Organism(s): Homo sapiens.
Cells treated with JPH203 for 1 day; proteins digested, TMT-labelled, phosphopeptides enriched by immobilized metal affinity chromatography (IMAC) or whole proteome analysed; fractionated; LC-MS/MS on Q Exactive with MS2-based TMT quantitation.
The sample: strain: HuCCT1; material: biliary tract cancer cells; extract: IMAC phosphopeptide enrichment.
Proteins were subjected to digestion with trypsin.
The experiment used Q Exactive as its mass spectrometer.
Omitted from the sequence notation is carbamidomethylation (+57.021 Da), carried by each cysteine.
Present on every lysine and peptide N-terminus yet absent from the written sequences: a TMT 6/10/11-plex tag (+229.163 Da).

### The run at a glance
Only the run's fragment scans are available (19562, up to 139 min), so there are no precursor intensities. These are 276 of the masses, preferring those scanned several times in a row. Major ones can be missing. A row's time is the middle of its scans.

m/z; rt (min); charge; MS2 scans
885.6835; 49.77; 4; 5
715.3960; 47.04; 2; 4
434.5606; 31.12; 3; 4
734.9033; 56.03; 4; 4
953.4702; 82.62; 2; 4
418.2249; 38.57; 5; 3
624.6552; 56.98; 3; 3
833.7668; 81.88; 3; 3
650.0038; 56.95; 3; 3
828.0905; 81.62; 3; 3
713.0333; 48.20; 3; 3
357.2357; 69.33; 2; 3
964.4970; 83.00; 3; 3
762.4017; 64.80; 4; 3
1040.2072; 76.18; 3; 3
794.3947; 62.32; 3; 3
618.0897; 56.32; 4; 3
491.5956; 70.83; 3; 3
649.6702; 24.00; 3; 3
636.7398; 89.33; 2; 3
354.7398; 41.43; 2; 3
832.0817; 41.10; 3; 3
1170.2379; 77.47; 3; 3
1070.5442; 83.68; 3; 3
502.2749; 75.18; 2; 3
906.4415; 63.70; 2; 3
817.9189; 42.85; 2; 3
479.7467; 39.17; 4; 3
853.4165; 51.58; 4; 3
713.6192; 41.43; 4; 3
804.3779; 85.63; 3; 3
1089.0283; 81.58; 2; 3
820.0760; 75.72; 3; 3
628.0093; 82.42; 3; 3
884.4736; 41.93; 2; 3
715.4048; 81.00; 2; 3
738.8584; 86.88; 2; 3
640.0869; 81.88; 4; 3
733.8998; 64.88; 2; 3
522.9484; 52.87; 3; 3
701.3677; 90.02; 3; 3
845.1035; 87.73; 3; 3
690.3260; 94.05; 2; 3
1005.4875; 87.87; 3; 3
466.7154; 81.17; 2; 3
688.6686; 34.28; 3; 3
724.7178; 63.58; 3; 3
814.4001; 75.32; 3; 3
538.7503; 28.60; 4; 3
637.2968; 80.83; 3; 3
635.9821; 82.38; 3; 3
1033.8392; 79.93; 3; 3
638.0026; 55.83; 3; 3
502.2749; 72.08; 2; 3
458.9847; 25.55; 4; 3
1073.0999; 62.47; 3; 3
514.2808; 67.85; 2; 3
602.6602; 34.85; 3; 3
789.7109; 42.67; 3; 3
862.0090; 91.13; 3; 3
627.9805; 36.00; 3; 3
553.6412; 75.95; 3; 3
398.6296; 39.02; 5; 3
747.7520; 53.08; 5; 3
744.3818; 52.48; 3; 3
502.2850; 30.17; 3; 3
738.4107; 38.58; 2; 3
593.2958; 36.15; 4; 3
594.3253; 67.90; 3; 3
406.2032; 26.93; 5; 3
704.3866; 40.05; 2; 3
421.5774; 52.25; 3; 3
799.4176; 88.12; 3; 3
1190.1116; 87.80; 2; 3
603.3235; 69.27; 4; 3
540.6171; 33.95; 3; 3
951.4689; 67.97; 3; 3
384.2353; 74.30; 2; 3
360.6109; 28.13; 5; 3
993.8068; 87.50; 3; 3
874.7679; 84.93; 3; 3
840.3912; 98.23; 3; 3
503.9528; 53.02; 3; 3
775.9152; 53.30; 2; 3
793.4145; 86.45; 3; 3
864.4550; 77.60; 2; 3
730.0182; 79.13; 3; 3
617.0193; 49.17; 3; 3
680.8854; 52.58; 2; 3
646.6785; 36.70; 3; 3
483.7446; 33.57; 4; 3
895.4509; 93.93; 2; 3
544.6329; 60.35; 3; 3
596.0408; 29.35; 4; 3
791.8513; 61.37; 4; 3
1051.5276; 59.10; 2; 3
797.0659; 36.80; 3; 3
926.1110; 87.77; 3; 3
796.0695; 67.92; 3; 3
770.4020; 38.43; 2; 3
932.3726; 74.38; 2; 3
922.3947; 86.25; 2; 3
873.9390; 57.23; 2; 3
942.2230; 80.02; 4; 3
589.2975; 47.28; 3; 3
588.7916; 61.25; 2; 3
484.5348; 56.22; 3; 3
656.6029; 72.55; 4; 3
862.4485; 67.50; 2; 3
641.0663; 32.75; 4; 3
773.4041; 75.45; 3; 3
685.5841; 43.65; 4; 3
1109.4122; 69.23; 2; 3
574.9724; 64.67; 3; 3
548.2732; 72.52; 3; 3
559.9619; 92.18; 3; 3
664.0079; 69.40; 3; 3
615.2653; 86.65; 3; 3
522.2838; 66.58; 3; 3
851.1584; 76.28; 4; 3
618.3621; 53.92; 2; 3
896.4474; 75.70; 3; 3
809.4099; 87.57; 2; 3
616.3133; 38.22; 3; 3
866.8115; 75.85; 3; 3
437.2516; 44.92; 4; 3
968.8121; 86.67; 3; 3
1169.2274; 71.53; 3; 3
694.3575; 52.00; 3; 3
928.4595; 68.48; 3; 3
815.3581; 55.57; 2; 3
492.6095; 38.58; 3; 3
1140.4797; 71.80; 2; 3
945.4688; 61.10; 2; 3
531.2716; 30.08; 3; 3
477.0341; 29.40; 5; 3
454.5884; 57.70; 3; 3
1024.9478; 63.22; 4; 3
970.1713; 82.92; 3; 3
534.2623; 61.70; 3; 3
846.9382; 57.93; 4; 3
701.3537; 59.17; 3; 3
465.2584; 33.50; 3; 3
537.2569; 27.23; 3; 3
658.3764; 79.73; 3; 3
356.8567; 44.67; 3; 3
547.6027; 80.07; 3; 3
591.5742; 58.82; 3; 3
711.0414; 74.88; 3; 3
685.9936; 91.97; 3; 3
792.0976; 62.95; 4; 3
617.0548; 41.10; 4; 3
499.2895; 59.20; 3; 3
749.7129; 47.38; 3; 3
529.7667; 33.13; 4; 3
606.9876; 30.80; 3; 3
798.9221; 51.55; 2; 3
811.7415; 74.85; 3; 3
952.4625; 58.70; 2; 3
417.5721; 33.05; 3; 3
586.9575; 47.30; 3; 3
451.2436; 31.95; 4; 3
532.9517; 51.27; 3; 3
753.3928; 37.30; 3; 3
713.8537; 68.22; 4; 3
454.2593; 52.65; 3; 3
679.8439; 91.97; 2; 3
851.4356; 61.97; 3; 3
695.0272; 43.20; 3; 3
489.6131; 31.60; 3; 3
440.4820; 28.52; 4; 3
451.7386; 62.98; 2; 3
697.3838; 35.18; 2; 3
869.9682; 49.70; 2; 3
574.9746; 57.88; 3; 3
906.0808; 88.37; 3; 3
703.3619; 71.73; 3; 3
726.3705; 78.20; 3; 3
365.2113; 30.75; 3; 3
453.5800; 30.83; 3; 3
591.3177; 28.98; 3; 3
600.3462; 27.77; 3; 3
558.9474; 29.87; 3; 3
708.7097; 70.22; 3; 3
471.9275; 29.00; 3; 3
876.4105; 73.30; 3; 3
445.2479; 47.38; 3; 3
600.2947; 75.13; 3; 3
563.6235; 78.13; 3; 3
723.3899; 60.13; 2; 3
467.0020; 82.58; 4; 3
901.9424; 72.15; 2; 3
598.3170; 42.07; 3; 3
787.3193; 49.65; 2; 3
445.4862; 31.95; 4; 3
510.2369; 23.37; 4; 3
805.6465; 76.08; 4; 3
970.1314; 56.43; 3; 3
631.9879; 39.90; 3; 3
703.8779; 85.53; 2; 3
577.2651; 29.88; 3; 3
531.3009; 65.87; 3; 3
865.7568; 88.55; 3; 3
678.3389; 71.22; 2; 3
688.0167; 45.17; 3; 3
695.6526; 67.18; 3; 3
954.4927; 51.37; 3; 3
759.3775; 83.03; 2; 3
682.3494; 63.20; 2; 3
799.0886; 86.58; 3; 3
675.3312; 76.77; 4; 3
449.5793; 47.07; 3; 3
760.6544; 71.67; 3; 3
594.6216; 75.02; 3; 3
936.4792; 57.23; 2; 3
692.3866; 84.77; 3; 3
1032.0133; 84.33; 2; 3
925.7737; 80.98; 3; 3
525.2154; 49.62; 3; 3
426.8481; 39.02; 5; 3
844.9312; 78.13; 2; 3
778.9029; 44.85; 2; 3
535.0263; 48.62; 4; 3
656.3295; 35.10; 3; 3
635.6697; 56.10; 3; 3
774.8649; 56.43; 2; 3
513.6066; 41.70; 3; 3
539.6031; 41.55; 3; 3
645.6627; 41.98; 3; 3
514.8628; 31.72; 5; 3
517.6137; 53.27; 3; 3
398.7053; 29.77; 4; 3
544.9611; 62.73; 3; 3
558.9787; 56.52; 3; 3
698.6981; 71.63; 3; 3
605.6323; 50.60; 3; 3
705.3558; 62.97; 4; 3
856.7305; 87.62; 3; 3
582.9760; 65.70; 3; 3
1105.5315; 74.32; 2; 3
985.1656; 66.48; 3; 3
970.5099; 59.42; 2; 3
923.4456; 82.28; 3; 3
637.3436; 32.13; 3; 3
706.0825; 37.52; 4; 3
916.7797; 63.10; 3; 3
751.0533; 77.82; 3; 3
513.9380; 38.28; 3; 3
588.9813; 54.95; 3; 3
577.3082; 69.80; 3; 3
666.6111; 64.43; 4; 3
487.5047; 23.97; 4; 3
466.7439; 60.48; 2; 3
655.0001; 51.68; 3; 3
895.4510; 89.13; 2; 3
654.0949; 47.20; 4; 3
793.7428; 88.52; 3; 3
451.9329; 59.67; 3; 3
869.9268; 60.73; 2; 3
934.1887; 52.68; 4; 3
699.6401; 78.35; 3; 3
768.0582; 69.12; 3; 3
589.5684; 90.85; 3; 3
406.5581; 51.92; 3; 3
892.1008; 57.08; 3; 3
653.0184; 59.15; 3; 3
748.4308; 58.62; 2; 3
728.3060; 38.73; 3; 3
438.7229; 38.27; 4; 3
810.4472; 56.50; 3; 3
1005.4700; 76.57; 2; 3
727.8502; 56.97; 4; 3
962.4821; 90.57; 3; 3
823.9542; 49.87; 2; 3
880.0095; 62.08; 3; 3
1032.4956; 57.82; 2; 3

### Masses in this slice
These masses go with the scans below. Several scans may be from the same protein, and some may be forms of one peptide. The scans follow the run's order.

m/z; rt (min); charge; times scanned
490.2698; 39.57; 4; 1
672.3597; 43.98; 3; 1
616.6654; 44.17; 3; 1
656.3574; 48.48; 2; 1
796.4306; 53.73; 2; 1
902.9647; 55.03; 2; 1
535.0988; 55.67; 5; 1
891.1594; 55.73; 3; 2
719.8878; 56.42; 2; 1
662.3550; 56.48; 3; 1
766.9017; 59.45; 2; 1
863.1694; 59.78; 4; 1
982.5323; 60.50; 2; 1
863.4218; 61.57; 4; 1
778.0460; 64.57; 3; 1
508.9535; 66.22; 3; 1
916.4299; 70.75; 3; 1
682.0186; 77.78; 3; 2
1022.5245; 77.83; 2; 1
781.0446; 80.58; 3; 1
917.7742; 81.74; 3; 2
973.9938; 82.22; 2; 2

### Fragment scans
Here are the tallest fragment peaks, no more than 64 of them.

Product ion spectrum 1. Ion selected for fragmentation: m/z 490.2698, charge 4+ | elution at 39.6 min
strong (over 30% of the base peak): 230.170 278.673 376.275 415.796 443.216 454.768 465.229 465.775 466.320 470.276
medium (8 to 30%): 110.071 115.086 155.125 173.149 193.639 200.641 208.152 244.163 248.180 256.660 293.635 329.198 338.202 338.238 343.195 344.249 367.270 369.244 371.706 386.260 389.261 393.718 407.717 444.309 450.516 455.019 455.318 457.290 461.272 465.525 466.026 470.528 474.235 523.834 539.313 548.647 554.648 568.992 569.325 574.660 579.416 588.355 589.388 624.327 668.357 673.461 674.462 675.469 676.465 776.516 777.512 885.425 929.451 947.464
Assignments: {"193.639": "b1(2+)", "230.170": "cleaved tag", "244.163": "b2(2+)", "278.673": "b3-98(2+)", "343.195": "b4-98(2+)", "367.270": "y2(2+)", "376.275": "y1", "407.717": "b5-98(2+)", "415.796": "y3(2+)", "465.229": "b6-98(2+)", "465.775": "parent-98(4+)", "466.026": "parent-98(4+) M+1", "466.320": "y4(2+)", "523.834": "y5(2+)", "588.355": "y6(2+)", "929.451": "b6-98"}
Best hit: RTS[+79.9663]EEDTPKK
Probability: 95%
Close rivals: none in contention

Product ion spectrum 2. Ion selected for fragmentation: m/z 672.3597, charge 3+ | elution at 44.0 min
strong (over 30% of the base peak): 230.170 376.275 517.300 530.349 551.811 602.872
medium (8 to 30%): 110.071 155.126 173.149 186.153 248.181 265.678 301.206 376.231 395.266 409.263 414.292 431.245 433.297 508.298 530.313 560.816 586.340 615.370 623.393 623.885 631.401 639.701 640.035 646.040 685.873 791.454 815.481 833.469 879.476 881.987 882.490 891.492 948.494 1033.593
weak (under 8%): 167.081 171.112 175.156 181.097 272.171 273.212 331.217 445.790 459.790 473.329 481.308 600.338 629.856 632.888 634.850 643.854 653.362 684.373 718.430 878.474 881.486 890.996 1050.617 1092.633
Assignments: {"230.170": "cleaved tag", "265.678": "y3(2+)", "331.217": "b1", "376.275": "y1", "409.263": "b3(2+)", "433.297": "y2", "459.790": "b4(2+)", "508.298": "b5-18(2+)", "517.300": "b5(2+)", "530.349": "y3", "551.811": "b6-98(2+)", "600.338": "b7-98(2+)", "631.401": "y4", "639.701": "parent-98(3+)", "640.035": "parent-98(3+) M+1", "643.854": "b8-98(2+)", "718.430": "y5", "815.481": "y6", "1033.593": "b5"}
Best hit: TKETDS[+79.9663]PSTPGK
Probability: 99%
Close rivals: none in contention

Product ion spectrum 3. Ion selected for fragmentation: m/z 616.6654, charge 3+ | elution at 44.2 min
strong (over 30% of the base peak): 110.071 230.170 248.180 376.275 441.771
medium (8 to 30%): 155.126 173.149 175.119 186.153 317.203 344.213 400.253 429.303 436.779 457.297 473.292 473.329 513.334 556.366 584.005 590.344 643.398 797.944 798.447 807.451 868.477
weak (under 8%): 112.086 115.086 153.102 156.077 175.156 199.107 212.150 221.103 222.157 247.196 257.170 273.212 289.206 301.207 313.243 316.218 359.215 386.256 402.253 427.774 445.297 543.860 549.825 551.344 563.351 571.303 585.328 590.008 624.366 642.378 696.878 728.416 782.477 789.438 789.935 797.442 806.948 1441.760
Assignments: {"110.071": "immonium H", "112.086": "immonium R-17", "230.170": "cleaved tag", "257.170": "y2(2+)", "316.218": "a1", "344.213": "b1", "376.275": "y1", "400.253": "b5(2+)", "429.303": "a2", "441.771": "b6-98(2+)", "457.297": "b2", "513.334": "y2", "556.366": "b3", "584.005": "parent-98(3+)", "624.366": "y3-18", "642.378": "y3", "643.398": "b4", "782.477": "b5-17", "868.477": "y5"}
Best hit: NLVSRT[+79.9663]PEQ[+0.9840]HK
Probability: 90%
Close rivals: none in contention

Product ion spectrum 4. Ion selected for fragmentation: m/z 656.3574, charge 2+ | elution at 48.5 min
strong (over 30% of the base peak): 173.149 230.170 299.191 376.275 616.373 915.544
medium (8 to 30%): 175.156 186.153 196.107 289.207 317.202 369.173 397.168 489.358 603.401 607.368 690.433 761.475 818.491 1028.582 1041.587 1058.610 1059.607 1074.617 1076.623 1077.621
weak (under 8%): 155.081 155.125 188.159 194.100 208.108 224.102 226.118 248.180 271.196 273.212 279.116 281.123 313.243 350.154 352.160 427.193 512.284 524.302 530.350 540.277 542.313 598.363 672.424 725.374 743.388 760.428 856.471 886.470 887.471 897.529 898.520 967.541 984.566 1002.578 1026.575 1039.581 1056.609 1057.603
Assignments: {"226.118": "int. PGA", "230.170": "cleaved tag", "369.173": "a1", "376.275": "y1", "397.168": "b1", "427.193": "int. PGASN", "489.358": "y2", "524.302": "b4-98", "540.277": "int. PGASNL", "603.401": "y3", "607.368": "parent-98(2+)", "672.424": "y4-18", "690.433": "y4", "725.374": "b6-98", "761.475": "y5", "818.491": "y6", "897.529": "y7-18", "898.520": "y7-17", "915.544": "y7"}
Best hit: S[+79.9663]PGASNLK
Probability: 99%
Close rivals: none in contention

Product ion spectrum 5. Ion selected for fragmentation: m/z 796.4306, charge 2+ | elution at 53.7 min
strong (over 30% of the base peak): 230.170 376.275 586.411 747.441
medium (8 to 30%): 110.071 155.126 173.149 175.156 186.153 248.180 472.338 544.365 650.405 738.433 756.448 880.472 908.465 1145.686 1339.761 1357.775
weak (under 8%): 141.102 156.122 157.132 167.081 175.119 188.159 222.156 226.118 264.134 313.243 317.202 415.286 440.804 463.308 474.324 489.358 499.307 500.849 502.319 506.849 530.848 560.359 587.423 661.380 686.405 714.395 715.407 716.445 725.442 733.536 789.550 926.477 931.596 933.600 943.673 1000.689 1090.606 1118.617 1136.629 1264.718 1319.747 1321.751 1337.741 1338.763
Assignments: no ion series assigned
Best hit: unassigned

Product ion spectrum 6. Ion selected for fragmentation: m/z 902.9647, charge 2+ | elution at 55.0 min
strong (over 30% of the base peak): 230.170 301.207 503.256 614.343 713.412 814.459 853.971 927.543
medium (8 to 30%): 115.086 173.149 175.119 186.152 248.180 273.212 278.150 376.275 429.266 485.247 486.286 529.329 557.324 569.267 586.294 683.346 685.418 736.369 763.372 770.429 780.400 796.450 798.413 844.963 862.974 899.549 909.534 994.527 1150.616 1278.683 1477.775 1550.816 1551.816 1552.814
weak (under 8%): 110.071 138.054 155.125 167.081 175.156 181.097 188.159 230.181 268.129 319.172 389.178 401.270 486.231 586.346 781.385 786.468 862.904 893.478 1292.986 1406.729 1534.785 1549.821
Assignments: {"175.119": "y1", "230.170": "cleaved tag", "273.212": "a1", "301.207": "b1", "319.172": "y3", "389.178": "y4-17", "401.270": "a2", "429.266": "b2", "485.247": "y5-18", "486.231": "y5-17", "486.286": "b3", "503.256": "y5", "529.329": "a4", "557.324": "b4", "586.294": "y6-98", "586.346": "a5", "614.343": "b5", "683.346": "y7-98", "685.418": "a6", "713.412": "b6", "780.400": "y8-98", "786.468": "a7", "796.450": "b7-18", "814.459": "b7", "853.971": "parent-98(2+)", "893.478": "y9-98", "899.549": "a8", "909.534": "b8-18", "927.543": "b8", "994.527": "y10-98", "1150.616": "y12-98", "1278.683": "y14-98", "1406.729": "y15-98"}
Best hit: AQGAGVTLPPT[+79.9663]PSGSR
Probability: 99%
Close rivals: none in contention

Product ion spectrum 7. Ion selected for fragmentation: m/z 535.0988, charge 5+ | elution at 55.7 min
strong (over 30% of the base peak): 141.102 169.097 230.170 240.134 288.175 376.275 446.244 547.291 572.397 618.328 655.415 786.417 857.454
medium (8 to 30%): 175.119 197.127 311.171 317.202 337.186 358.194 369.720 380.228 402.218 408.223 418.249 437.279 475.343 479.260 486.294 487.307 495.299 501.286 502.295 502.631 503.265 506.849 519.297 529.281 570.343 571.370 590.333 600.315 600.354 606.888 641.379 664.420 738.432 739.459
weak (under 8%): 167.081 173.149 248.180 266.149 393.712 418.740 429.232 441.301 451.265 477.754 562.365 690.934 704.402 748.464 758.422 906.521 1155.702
Assignments: {"141.102": "int. AP-28", "169.097": "int. AP", "197.127": "int. PV", "230.170": "cleaved tag", "240.134": "int. APA", "266.149": "int. PAP", "311.171": "int. APAA", "317.202": "b1", "337.186": "int. PAAP", "376.275": "y1", "408.223": "int. PAAPA", "418.249": "a2", "446.244": "b2", "475.343": "y2", "479.260": "int. PAAPAA", "487.307": "int. EK", "506.849": "y5-98(2+)", "519.297": "a3", "529.281": "b3-18", "547.291": "b3", "571.370": "y6-98(2+)", "572.397": "y3", "590.333": "a4", "600.315": "b4-18", "606.888": "y7-98(2+)", "618.328": "b4", "655.415": "y8-98(2+)", "690.934": "y9-98(2+)", "704.402": "y8(2+)", "739.459": "y10-98(2+)", "758.422": "a6", "786.417": "b6", "857.454": "b7"}
Best hit: SETAPAAPAAPAPAEKT[+79.9663]PVK
Probability: 99%
Close rivals: none in contention

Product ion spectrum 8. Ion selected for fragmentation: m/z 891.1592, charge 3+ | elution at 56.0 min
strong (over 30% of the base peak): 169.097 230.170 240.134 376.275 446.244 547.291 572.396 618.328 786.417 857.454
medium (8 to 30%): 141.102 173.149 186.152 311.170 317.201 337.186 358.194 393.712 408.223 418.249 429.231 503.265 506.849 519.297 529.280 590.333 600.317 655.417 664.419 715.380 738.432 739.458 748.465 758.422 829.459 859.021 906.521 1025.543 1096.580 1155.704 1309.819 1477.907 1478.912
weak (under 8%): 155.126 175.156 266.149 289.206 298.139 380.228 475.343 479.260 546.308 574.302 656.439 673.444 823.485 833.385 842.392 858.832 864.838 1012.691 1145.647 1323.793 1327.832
Same neutral mass as scan 7, at another charge and at about the same time. Shared peaks include that scan's b2, b3, b4, b6, b7, y1, y2 and y3.
Assignments: {"141.102": "int. AP-28", "169.097": "int. AP", "230.170": "cleaved tag", "240.134": "int. APA", "266.149": "int. PAP", "289.206": "a1", "298.139": "int. PAE", "311.170": "int. APAA", "317.201": "b1", "337.186": "int. PAAP", "376.275": "y1", "408.223": "int. PAAPA", "418.249": "a2", "446.244": "b2", "475.343": "y2", "479.260": "int. PAAPAA", "506.849": "y5-98(2+)", "519.297": "a3", "529.280": "b3-18", "547.291": "b3", "572.396": "y3", "590.333": "a4", "600.317": "b4-18", "618.328": "b4", "655.417": "y8-98(2+)", "715.380": "b5", "739.458": "y10-98(2+)", "758.422": "a6", "786.417": "b6", "823.485": "int. PAPAEK", "829.459": "a7", "857.454": "b7", "859.021": "y13-98(2+)", "1012.691": "y5-98", "1025.543": "b9", "1096.580": "b10", "1309.819": "y8-98", "1477.907": "y10-98", "1478.912": "y10-98 M+1"}
Best hit: SETAPAAPAAPAPAEKT[+79.9663]PVK
Probability: 99%
Close rivals: none in contention

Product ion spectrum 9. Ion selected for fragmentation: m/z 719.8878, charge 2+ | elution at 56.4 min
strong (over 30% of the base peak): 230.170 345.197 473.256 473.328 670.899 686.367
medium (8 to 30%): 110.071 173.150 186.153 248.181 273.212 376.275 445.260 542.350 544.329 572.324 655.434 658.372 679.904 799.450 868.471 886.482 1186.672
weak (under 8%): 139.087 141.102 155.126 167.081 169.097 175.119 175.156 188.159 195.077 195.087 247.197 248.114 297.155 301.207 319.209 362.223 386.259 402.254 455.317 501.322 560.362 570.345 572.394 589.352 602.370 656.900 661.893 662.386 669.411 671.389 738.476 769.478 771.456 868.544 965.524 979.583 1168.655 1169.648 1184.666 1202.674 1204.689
Assignments: {"230.170": "cleaved tag", "345.197": "b1", "376.275": "y1", "445.260": "a2", "455.317": "y2-18", "473.256": "b2", "473.328": "y2", "542.350": "y3-98", "544.329": "a3", "572.324": "b3", "655.434": "y4-98", "658.372": "a4", "670.899": "parent-98(2+)", "686.367": "b4", "769.478": "y5-98", "771.456": "a5", "799.450": "b5", "868.471": "b6-98", "868.544": "y6-98", "965.524": "b7-98"}
Best hit: DQVNLS[+79.9663]PK
Probability: 99%
Close rivals: none in contention

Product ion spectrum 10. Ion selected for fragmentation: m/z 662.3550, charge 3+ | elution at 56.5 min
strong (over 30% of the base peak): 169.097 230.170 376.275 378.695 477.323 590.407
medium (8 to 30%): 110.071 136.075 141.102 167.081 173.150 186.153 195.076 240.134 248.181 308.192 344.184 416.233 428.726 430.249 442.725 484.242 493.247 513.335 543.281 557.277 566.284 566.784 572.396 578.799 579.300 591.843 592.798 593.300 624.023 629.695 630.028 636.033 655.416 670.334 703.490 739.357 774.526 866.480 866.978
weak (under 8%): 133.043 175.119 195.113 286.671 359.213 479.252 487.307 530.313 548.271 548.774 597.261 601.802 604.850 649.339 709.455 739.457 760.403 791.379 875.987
Assignments: {"230.170": "cleaved tag", "286.671": "b3(2+)", "344.184": "b4(2+)", "376.275": "y1", "378.695": "b5-98(2+)", "416.233": "b2", "442.725": "b6-98(2+)", "477.323": "y2", "493.247": "b7-98(2+)", "557.277": "b8-98(2+)", "572.396": "y3-18", "590.407": "y3", "592.798": "b9-98(2+)", "593.300": "b9-98(2+) M+1", "597.261": "b8-18(2+)", "629.695": "parent-98(3+)", "630.028": "parent-98(3+) M+1", "649.339": "b10-98(2+)", "670.334": "b4-17", "703.490": "y4", "774.526": "y5"}
Best hit: GERDS[+79.9663]QTQAILTK
Probability: 98%
Close rivals: none in contention

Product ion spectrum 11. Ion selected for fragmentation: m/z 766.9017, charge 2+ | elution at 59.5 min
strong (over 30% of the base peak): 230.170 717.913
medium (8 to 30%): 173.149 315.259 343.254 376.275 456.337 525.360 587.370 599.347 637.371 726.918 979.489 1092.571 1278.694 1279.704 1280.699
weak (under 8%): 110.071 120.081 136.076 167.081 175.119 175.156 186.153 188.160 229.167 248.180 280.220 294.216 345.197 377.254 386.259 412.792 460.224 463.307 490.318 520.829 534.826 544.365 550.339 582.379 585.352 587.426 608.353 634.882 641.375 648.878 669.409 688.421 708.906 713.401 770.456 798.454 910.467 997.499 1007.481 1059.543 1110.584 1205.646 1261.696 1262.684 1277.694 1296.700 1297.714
Assignments: {"230.170": "cleaved tag", "315.259": "a1", "343.254": "b1", "376.275": "y1", "456.337": "b2", "463.307": "y2", "525.360": "b3-98", "550.339": "y3", "582.379": "b4-98", "637.371": "y4", "669.409": "b5-98", "717.913": "parent-98(2+)", "798.454": "b6-98", "910.467": "y7", "979.489": "y8-98", "1059.543": "b9-98", "1092.571": "y9-98"}
Best hit: LLS[+79.9663]GSESSSK
Probability: 99%
Close rivals: none in contention

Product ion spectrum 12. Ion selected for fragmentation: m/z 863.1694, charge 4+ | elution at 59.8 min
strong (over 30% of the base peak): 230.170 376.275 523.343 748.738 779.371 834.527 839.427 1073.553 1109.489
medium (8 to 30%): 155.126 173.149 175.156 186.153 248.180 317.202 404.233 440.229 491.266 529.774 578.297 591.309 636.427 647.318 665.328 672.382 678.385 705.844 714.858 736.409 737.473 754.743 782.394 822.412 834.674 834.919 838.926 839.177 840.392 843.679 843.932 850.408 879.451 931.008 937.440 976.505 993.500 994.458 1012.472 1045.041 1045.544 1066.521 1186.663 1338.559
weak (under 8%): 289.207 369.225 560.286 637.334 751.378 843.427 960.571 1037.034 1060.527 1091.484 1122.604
Assignments: {"230.170": "cleaved tag", "289.207": "a1", "317.202": "b1", "376.275": "y1", "404.233": "b2", "491.266": "b3", "523.343": "y2", "529.774": "y7(2+)", "560.286": "b4-18", "578.297": "b4", "636.427": "y3", "637.334": "a5", "647.318": "b5-18", "665.328": "b5", "736.409": "y11-98(2+)", "737.473": "y4", "751.378": "a6", "779.371": "b6", "822.412": "a7", "834.527": "y5", "850.408": "b7", "937.440": "b8", "960.571": "y7-98", "994.458": "b9", "1091.484": "b10-17", "1122.604": "y17-98(2+)", "1186.663": "y9-98"}
Best hit: SSSSSNASGNGGDGKEERPEGS[+79.9663]PTLFK
Probability: 90%
Close rivals: none in contention

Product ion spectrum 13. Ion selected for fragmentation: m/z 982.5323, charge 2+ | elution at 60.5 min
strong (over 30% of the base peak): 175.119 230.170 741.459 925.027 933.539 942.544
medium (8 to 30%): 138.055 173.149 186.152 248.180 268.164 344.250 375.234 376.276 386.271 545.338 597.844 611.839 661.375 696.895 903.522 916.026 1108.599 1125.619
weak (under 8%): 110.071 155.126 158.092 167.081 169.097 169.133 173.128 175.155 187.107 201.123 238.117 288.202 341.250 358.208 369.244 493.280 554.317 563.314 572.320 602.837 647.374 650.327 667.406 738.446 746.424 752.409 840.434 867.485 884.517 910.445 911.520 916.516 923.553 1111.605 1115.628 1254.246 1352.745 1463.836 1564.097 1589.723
Assignments: {"158.092": "y1-17", "169.097": "int. VS-18", "173.128": "int. SL-28", "175.119": "y1", "187.107": "int. VS", "201.123": "int. SL", "230.170": "cleaved tag", "268.164": "int. PVA", "288.202": "y2", "358.208": "y3-17", "375.234": "y3", "386.271": "b1", "545.338": "y5", "554.317": "b3-17", "563.314": "b9-98(2+)", "611.839": "b10-98(2+)", "661.375": "b11-98(2+)", "667.406": "b4-17", "696.895": "b12-98(2+)", "738.446": "b5-17", "741.459": "y7", "746.424": "b13-98(2+)", "867.485": "b6-17", "884.517": "b6", "933.539": "parent-98(2+)", "1111.605": "y11-98", "1125.619": "b9-98", "1352.745": "y14-98"}
Best hit: RQGLAETAS[+79.9663]PVAVSLR
Probability: 95%
Close rivals: none in contention

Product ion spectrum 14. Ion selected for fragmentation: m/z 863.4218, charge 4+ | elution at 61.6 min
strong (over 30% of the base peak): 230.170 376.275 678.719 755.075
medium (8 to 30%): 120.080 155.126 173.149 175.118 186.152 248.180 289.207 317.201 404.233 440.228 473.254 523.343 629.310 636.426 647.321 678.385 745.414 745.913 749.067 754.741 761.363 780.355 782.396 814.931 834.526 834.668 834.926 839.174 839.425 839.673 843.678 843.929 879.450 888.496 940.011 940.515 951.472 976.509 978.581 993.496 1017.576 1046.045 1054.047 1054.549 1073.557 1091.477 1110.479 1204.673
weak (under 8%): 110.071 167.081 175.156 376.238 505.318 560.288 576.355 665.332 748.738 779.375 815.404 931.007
Relative to scan 12, the neutral mass is about 1.01 Da heavier. Recurring here: scan 12's b1, b2, b5, b6, y1, y2, y3 and y5.
Assignments: {"120.080": "immonium F", "230.170": "cleaved tag", "289.207": "a1", "317.201": "b1", "376.238": "a2", "376.275": "y1", "404.233": "b2", "473.254": "b3-18", "523.343": "y2", "560.288": "b4-18", "636.426": "y3", "647.321": "b5-18", "665.332": "b5", "678.385": "y14(3+)", "678.719": "y14(3+) M+1", "745.414": "y11(2+)", "745.913": "y11(2+) M+1", "754.741": "y17(3+)", "755.075": "y17(3+) M+1", "761.363": "b6-18", "779.375": "b6", "834.526": "y5", "978.581": "y7", "1091.477": "b10-98", "1204.673": "y9"}
Best hit: SSSSSNAS[+79.9663]GN[+0.9840]GGDGKEERPEGSPTLFK
Probability: 80%
Close rivals: SSSSSNAS[+79.9663]GNGGDGKEERPEGSPTLFK at M+1 5%; none of these 15%

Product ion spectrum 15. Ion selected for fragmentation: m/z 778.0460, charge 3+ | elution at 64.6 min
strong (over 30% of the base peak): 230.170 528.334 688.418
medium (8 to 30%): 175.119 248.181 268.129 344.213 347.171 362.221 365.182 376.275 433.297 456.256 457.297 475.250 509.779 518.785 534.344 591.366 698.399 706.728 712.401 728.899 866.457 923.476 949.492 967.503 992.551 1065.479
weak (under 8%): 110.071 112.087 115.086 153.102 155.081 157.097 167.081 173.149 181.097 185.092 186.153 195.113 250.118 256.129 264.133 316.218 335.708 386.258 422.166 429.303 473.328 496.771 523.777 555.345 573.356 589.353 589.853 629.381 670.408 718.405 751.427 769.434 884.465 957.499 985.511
Assignments: {"155.081": "int. PG", "157.097": "int. PS-28", "167.081": "int. PS-18", "185.092": "int. PS", "195.113": "int. PP", "230.170": "cleaved tag", "256.129": "int. PGT", "316.218": "a1", "335.708": "y5-18(2+)", "344.213": "b1", "376.275": "y1", "429.303": "a2", "433.297": "y2", "457.297": "b2", "528.334": "b3", "534.344": "y3", "573.356": "y4-18", "591.366": "y4", "629.381": "b4", "670.408": "y5-18", "688.418": "y5", "698.399": "b5-98", "769.434": "b6-98", "884.465": "b7-98", "1065.479": "b8-98"}
Best hit: NLATS[+79.9663]ADT[+79.9663]PPSTVPGTGK
Probability: 50%
Close rivals: NLATS[+79.9663]ADTPPS[+79.9663]TVPGTGK 25%; NLATS[+79.9663]ADTPPST[+79.9663]VPGTGK 20%

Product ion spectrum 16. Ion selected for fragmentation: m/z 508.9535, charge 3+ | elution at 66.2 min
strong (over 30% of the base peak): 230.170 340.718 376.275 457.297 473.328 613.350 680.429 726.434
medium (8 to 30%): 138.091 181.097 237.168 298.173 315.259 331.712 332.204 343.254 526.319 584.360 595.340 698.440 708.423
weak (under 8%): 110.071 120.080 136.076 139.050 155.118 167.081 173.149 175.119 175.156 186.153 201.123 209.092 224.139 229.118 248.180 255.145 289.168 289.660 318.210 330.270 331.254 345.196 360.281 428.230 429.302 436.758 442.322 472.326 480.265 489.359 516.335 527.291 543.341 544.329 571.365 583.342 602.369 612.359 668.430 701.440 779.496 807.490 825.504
Assignments: {"201.123": "int. VE-28", "229.118": "int. VE", "230.170": "cleaved tag", "237.168": "y2(2+)", "315.259": "a1", "343.254": "b1", "376.275": "y1", "429.302": "a2", "457.297": "b2", "473.328": "y2", "516.335": "a3", "526.319": "b3-18", "544.329": "b3", "584.360": "y3-18", "602.369": "y3", "613.350": "b4-98", "701.440": "y4", "726.434": "b5-98", "825.504": "b6-98"}
Best hit: LNSS[+79.9663]IVEPK
Probability: 90%
Close rivals: LNS[+79.9663]SIVEPK 10%

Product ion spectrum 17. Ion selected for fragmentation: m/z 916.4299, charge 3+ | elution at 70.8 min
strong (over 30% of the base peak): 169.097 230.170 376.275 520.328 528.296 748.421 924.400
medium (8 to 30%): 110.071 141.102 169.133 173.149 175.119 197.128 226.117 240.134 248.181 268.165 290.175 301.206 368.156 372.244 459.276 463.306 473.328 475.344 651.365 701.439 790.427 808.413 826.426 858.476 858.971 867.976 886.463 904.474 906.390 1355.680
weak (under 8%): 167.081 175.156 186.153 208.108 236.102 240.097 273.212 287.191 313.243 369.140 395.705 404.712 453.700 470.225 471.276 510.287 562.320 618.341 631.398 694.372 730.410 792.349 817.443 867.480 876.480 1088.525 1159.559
Assignments: {"230.170": "cleaved tag", "240.134": "int. PAA", "268.165": "int. PVA", "273.212": "a1", "301.206": "b1", "372.244": "b2", "376.275": "y1", "459.276": "b3", "463.306": "y2", "470.225": "int. PVASD", "520.328": "y3", "528.296": "b4-98", "651.365": "y4", "730.410": "y5-18", "748.421": "y5", "792.349": "b6-18", "817.443": "y6-98", "826.426": "b7-98", "904.474": "y7-98", "906.390": "b7-18", "924.400": "b7"}
Best hit: AASS[+79.9663]PSNPAALPVASDSS[+79.9663]PMGSK
Probability: 90%
Close rivals: AASS[+79.9663]PSNPAALPVASDS[+79.9663]SPMGSK 5%

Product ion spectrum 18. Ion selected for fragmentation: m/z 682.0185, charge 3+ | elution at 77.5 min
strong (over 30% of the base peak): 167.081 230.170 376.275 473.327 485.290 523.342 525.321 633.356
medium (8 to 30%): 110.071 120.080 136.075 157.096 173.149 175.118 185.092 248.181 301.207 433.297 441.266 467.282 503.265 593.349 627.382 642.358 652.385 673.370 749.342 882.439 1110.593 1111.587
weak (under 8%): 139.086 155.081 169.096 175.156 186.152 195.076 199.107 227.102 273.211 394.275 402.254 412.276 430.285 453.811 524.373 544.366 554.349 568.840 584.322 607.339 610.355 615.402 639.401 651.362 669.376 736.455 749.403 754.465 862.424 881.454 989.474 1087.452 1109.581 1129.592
Assignments: {"120.080": "immonium F", "230.170": "cleaved tag", "273.211": "a1", "301.207": "b1", "376.275": "y1", "402.254": "b2", "485.290": "b3-98", "523.342": "y2", "652.385": "y3", "669.376": "b5-98", "749.342": "b5-18", "749.403": "y4-17", "862.424": "b6-18", "881.454": "y5"}
Best hit: ATT[+79.9663]PSLPSVDNEFK
Probability: 98%
Close rivals: none in contention

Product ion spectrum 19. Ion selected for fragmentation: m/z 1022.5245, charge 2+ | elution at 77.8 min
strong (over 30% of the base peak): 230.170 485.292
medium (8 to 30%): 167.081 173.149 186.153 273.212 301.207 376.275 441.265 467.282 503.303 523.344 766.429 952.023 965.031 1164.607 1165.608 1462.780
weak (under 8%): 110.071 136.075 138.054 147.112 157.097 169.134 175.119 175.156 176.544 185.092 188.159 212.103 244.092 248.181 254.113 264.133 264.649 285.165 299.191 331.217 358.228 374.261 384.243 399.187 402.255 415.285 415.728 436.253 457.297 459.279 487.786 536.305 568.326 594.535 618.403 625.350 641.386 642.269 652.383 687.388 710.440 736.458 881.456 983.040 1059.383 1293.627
Same neutral mass as scan 18, at another charge and at about the same time. A modification may sit on another residue here, which would move the fragments between the two sites. The peaks in common include that scan's b1, b2, y1, y2, y3 and y5.
Assignments: {"230.170": "cleaved tag", "273.212": "a1", "301.207": "b1", "374.261": "a2", "376.275": "y1", "384.243": "b2-18", "399.187": "int. PSVD", "402.255": "b2", "485.292": "b3-18", "503.303": "b3", "523.344": "y2", "642.269": "int. PSVDNE", "652.383": "y3", "766.429": "y4", "881.456": "y5", "1164.607": "y8", "1165.608": "y8 M+1"}
Best hit: ATTPS[+79.9663]LPSVDNEFK
Probability: 80%
Close rivals: ATT[+79.9663]PSLPSVDNEFK 10%; ATTPSLPS[+79.9663]VDNEFK 5%

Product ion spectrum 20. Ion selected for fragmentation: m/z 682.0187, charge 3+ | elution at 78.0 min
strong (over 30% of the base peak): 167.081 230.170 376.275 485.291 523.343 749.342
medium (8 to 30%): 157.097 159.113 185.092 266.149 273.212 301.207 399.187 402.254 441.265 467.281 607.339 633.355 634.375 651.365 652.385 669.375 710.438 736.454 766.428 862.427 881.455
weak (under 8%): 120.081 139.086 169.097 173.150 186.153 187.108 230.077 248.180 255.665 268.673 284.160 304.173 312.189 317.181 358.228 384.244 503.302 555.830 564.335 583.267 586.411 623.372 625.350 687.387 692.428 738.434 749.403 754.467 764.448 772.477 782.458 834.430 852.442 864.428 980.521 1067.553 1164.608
Same precursor as scan 18. Recurring here: scan 18's b1, b2, y1, y2, y3 and y5.
Assignments: {"120.081": "immonium F", "157.097": "int. PS-28", "159.113": "int. SV-28", "167.081": "int. PS-18", "169.097": "int. SV-18", "185.092": "int. PS", "187.108": "int. SV", "230.077": "int. DN", "230.170": "cleaved tag", "266.149": "int. PSV-18", "273.212": "a1", "284.160": "int. PSV", "301.207": "b1", "376.275": "y1", "384.244": "b2-18", "399.187": "int. PSVD", "402.254": "b2", "485.291": "b3-98", "523.343": "y2", "583.267": "b3", "634.375": "y3-18", "652.385": "y3", "669.375": "b5-98", "749.342": "b5-18", "749.403": "y4-17", "766.428": "y4", "782.458": "b6-98", "862.427": "b6-18", "864.428": "y5-17", "881.455": "y5", "980.521": "y6", "1067.553": "y7", "1164.608": "y8"}
Best hit: ATT[+79.9663]PSLPSVDNEFK
Probability: 95%
Close rivals: none in contention

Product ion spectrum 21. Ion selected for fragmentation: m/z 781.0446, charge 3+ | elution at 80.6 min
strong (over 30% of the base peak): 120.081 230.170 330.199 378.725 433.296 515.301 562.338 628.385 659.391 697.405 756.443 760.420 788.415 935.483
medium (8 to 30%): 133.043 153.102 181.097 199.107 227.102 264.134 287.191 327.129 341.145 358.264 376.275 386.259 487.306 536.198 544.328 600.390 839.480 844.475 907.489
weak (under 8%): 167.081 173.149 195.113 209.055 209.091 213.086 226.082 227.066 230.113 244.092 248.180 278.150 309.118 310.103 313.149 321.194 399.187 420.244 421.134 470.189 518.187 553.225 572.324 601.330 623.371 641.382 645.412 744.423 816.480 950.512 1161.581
Assignments: {"120.081": "immonium F", "133.043": "immonium C(cam)", "195.113": "int. PP", "199.107": "int. PE-28", "209.091": "int. PE-18", "226.082": "int. EN-18", "227.102": "int. PE", "230.170": "cleaved tag", "244.092": "int. EN", "287.191": "b1", "321.194": "y4-18(2+)", "330.199": "y4(2+)", "341.145": "int. PEN", "358.264": "a2", "376.275": "y1", "378.725": "y5(2+)", "386.259": "b2", "420.244": "y6-98(2+)", "433.296": "y2", "470.189": "int. PENE", "487.306": "a3", "515.301": "b3", "544.328": "y3-18", "562.338": "y3", "600.390": "a4", "628.385": "b4", "641.382": "y4-18", "659.391": "y4", "756.443": "y5", "760.420": "a5", "788.415": "b5", "839.480": "y6-98", "907.489": "a6", "935.483": "b6", "1161.581": "b8"}
Best hit: GVELCFPENET[+79.9663]PPEGK
Probability: 99%
Close rivals: none in contention

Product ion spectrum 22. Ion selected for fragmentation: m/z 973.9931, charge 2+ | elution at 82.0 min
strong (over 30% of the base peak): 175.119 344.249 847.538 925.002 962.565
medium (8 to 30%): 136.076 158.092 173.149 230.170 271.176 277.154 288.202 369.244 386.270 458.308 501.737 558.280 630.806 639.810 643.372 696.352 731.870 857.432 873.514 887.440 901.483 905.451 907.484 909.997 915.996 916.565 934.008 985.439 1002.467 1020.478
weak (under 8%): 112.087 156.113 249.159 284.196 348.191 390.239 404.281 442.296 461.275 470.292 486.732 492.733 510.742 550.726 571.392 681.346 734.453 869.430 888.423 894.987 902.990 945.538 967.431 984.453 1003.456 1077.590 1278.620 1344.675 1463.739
Assignments: no ion series assigned
Best hit: no reliable match

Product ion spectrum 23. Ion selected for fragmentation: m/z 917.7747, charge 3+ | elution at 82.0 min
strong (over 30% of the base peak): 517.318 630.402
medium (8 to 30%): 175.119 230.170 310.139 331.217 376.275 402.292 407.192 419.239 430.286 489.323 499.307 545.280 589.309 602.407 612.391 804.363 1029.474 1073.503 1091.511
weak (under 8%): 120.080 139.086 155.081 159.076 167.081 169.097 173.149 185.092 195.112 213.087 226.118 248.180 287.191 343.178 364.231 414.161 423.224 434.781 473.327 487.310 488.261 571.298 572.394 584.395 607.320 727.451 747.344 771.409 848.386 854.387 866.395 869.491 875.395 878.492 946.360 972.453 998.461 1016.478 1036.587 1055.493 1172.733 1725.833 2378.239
Assignments: {"120.080": "immonium F", "155.081": "int. GP", "159.076": "int. GT", "169.097": "int. PA", "175.119": "y1", "185.092": "int. PD-28", "195.112": "int. PP", "213.087": "int. PD", "226.118": "int. GPA", "230.170": "cleaved tag", "310.139": "int. PPD", "331.217": "b1", "402.292": "a2", "407.192": "int. PPPD", "419.239": "y3", "423.224": "int. PPDL", "430.286": "b2", "488.261": "y4-98", "489.323": "a3", "499.307": "b3-18", "517.318": "b3", "589.309": "y5-98", "602.407": "a4", "612.391": "b4-18", "630.402": "b4", "727.451": "b5", "848.386": "y8-98", "946.360": "y8", "1016.478": "y10-98", "1036.587": "b8", "1073.503": "y11-98"}
Best hit: TVSLPPPDLGTGTDGPAGSDTS[+79.9663]PFR
Probability: 95%
Close rivals: none in contention

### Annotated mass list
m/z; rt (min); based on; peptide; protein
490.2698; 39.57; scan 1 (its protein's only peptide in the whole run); RTS[+79.9663]EEDTPKK; ING5 (rests on one peptide)
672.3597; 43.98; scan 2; TKETDS[+79.9663]PSTPGK; RAI1
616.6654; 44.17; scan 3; NLVSRT[+79.9663]PEQ[+0.9840]HK; RAI1
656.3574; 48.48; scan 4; S[+79.9663]PGASNLK; NFKB2
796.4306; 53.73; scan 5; unlabelled; -
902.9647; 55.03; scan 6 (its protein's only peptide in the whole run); AQGAGVTLPPT[+79.9663]PSGSR; PDXDC1 (rests on one peptide)
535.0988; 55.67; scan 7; SETAPAAPAAPAPAEKT[+79.9663]PVK; H1-4
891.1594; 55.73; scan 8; SETAPAAPAAPAPAEKT[+79.9663]PVK; H1-4
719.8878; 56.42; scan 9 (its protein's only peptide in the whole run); DQVNLS[+79.9663]PK; SGO1 (rests on one peptide)
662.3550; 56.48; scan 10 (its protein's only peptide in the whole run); GERDS[+79.9663]QTQAILTK; GPS1 (rests on one peptide)
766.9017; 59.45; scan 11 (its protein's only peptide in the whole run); LLS[+79.9663]GSESSSK; FAM133B (rests on one peptide)
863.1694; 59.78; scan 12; SSSSSNASGNGGDGKEERPEGS[+79.9663]PTLFK; RAI1
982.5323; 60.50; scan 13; RQGLAETAS[+79.9663]PVAVSLR; PCM1
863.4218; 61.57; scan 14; SSSSSNAS[+79.9663]GN[+0.9840]GGDGKEERPEGSPTLFK (uncertain); RAI1
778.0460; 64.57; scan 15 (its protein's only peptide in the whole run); NLATS[+79.9663]ADT[+79.9663]PPSTVPGTGK (site uncertain); SMG1 (rests on one peptide)
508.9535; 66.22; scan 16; LNSS[+79.9663]IVEPK (site uncertain); NFKB2
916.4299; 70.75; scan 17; AASS[+79.9663]PSNPAALPVASDSS[+79.9663]PMGSK (site uncertain); RAI1
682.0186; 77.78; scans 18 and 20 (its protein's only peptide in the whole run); ATT[+79.9663]PSLPSVDNEFK; NHS (rests on one peptide)
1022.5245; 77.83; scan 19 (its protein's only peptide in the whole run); ATTPS[+79.9663]LPSVDNEFK (site uncertain); NHS (rests on one peptide)
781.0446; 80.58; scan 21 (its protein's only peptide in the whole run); GVELCFPENET[+79.9663]PPEGK; ATR (rests on one peptide)
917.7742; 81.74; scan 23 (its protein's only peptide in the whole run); TVSLPPPDLGTGTDGPAGSDTS[+79.9663]PFR; TRMT61A (rests on one peptide)
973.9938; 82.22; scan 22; unlabelled; -

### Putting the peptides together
- Scans 2, 3, 12, 14 and 17: 4 peptides of Retinoic acid-induced protein 1 (RAI1, Q7Z5J4). These scans cover residues 467-477, 1105-1139 and 1245-1271 of its 1906 residues.
- Scans 4 and 16: 2 peptides of Nuclear factor NF-kappa-B p100 subunit (NFKB2, Q00653). These scans cover residues 20-28 and 222-229 of its 900 residues.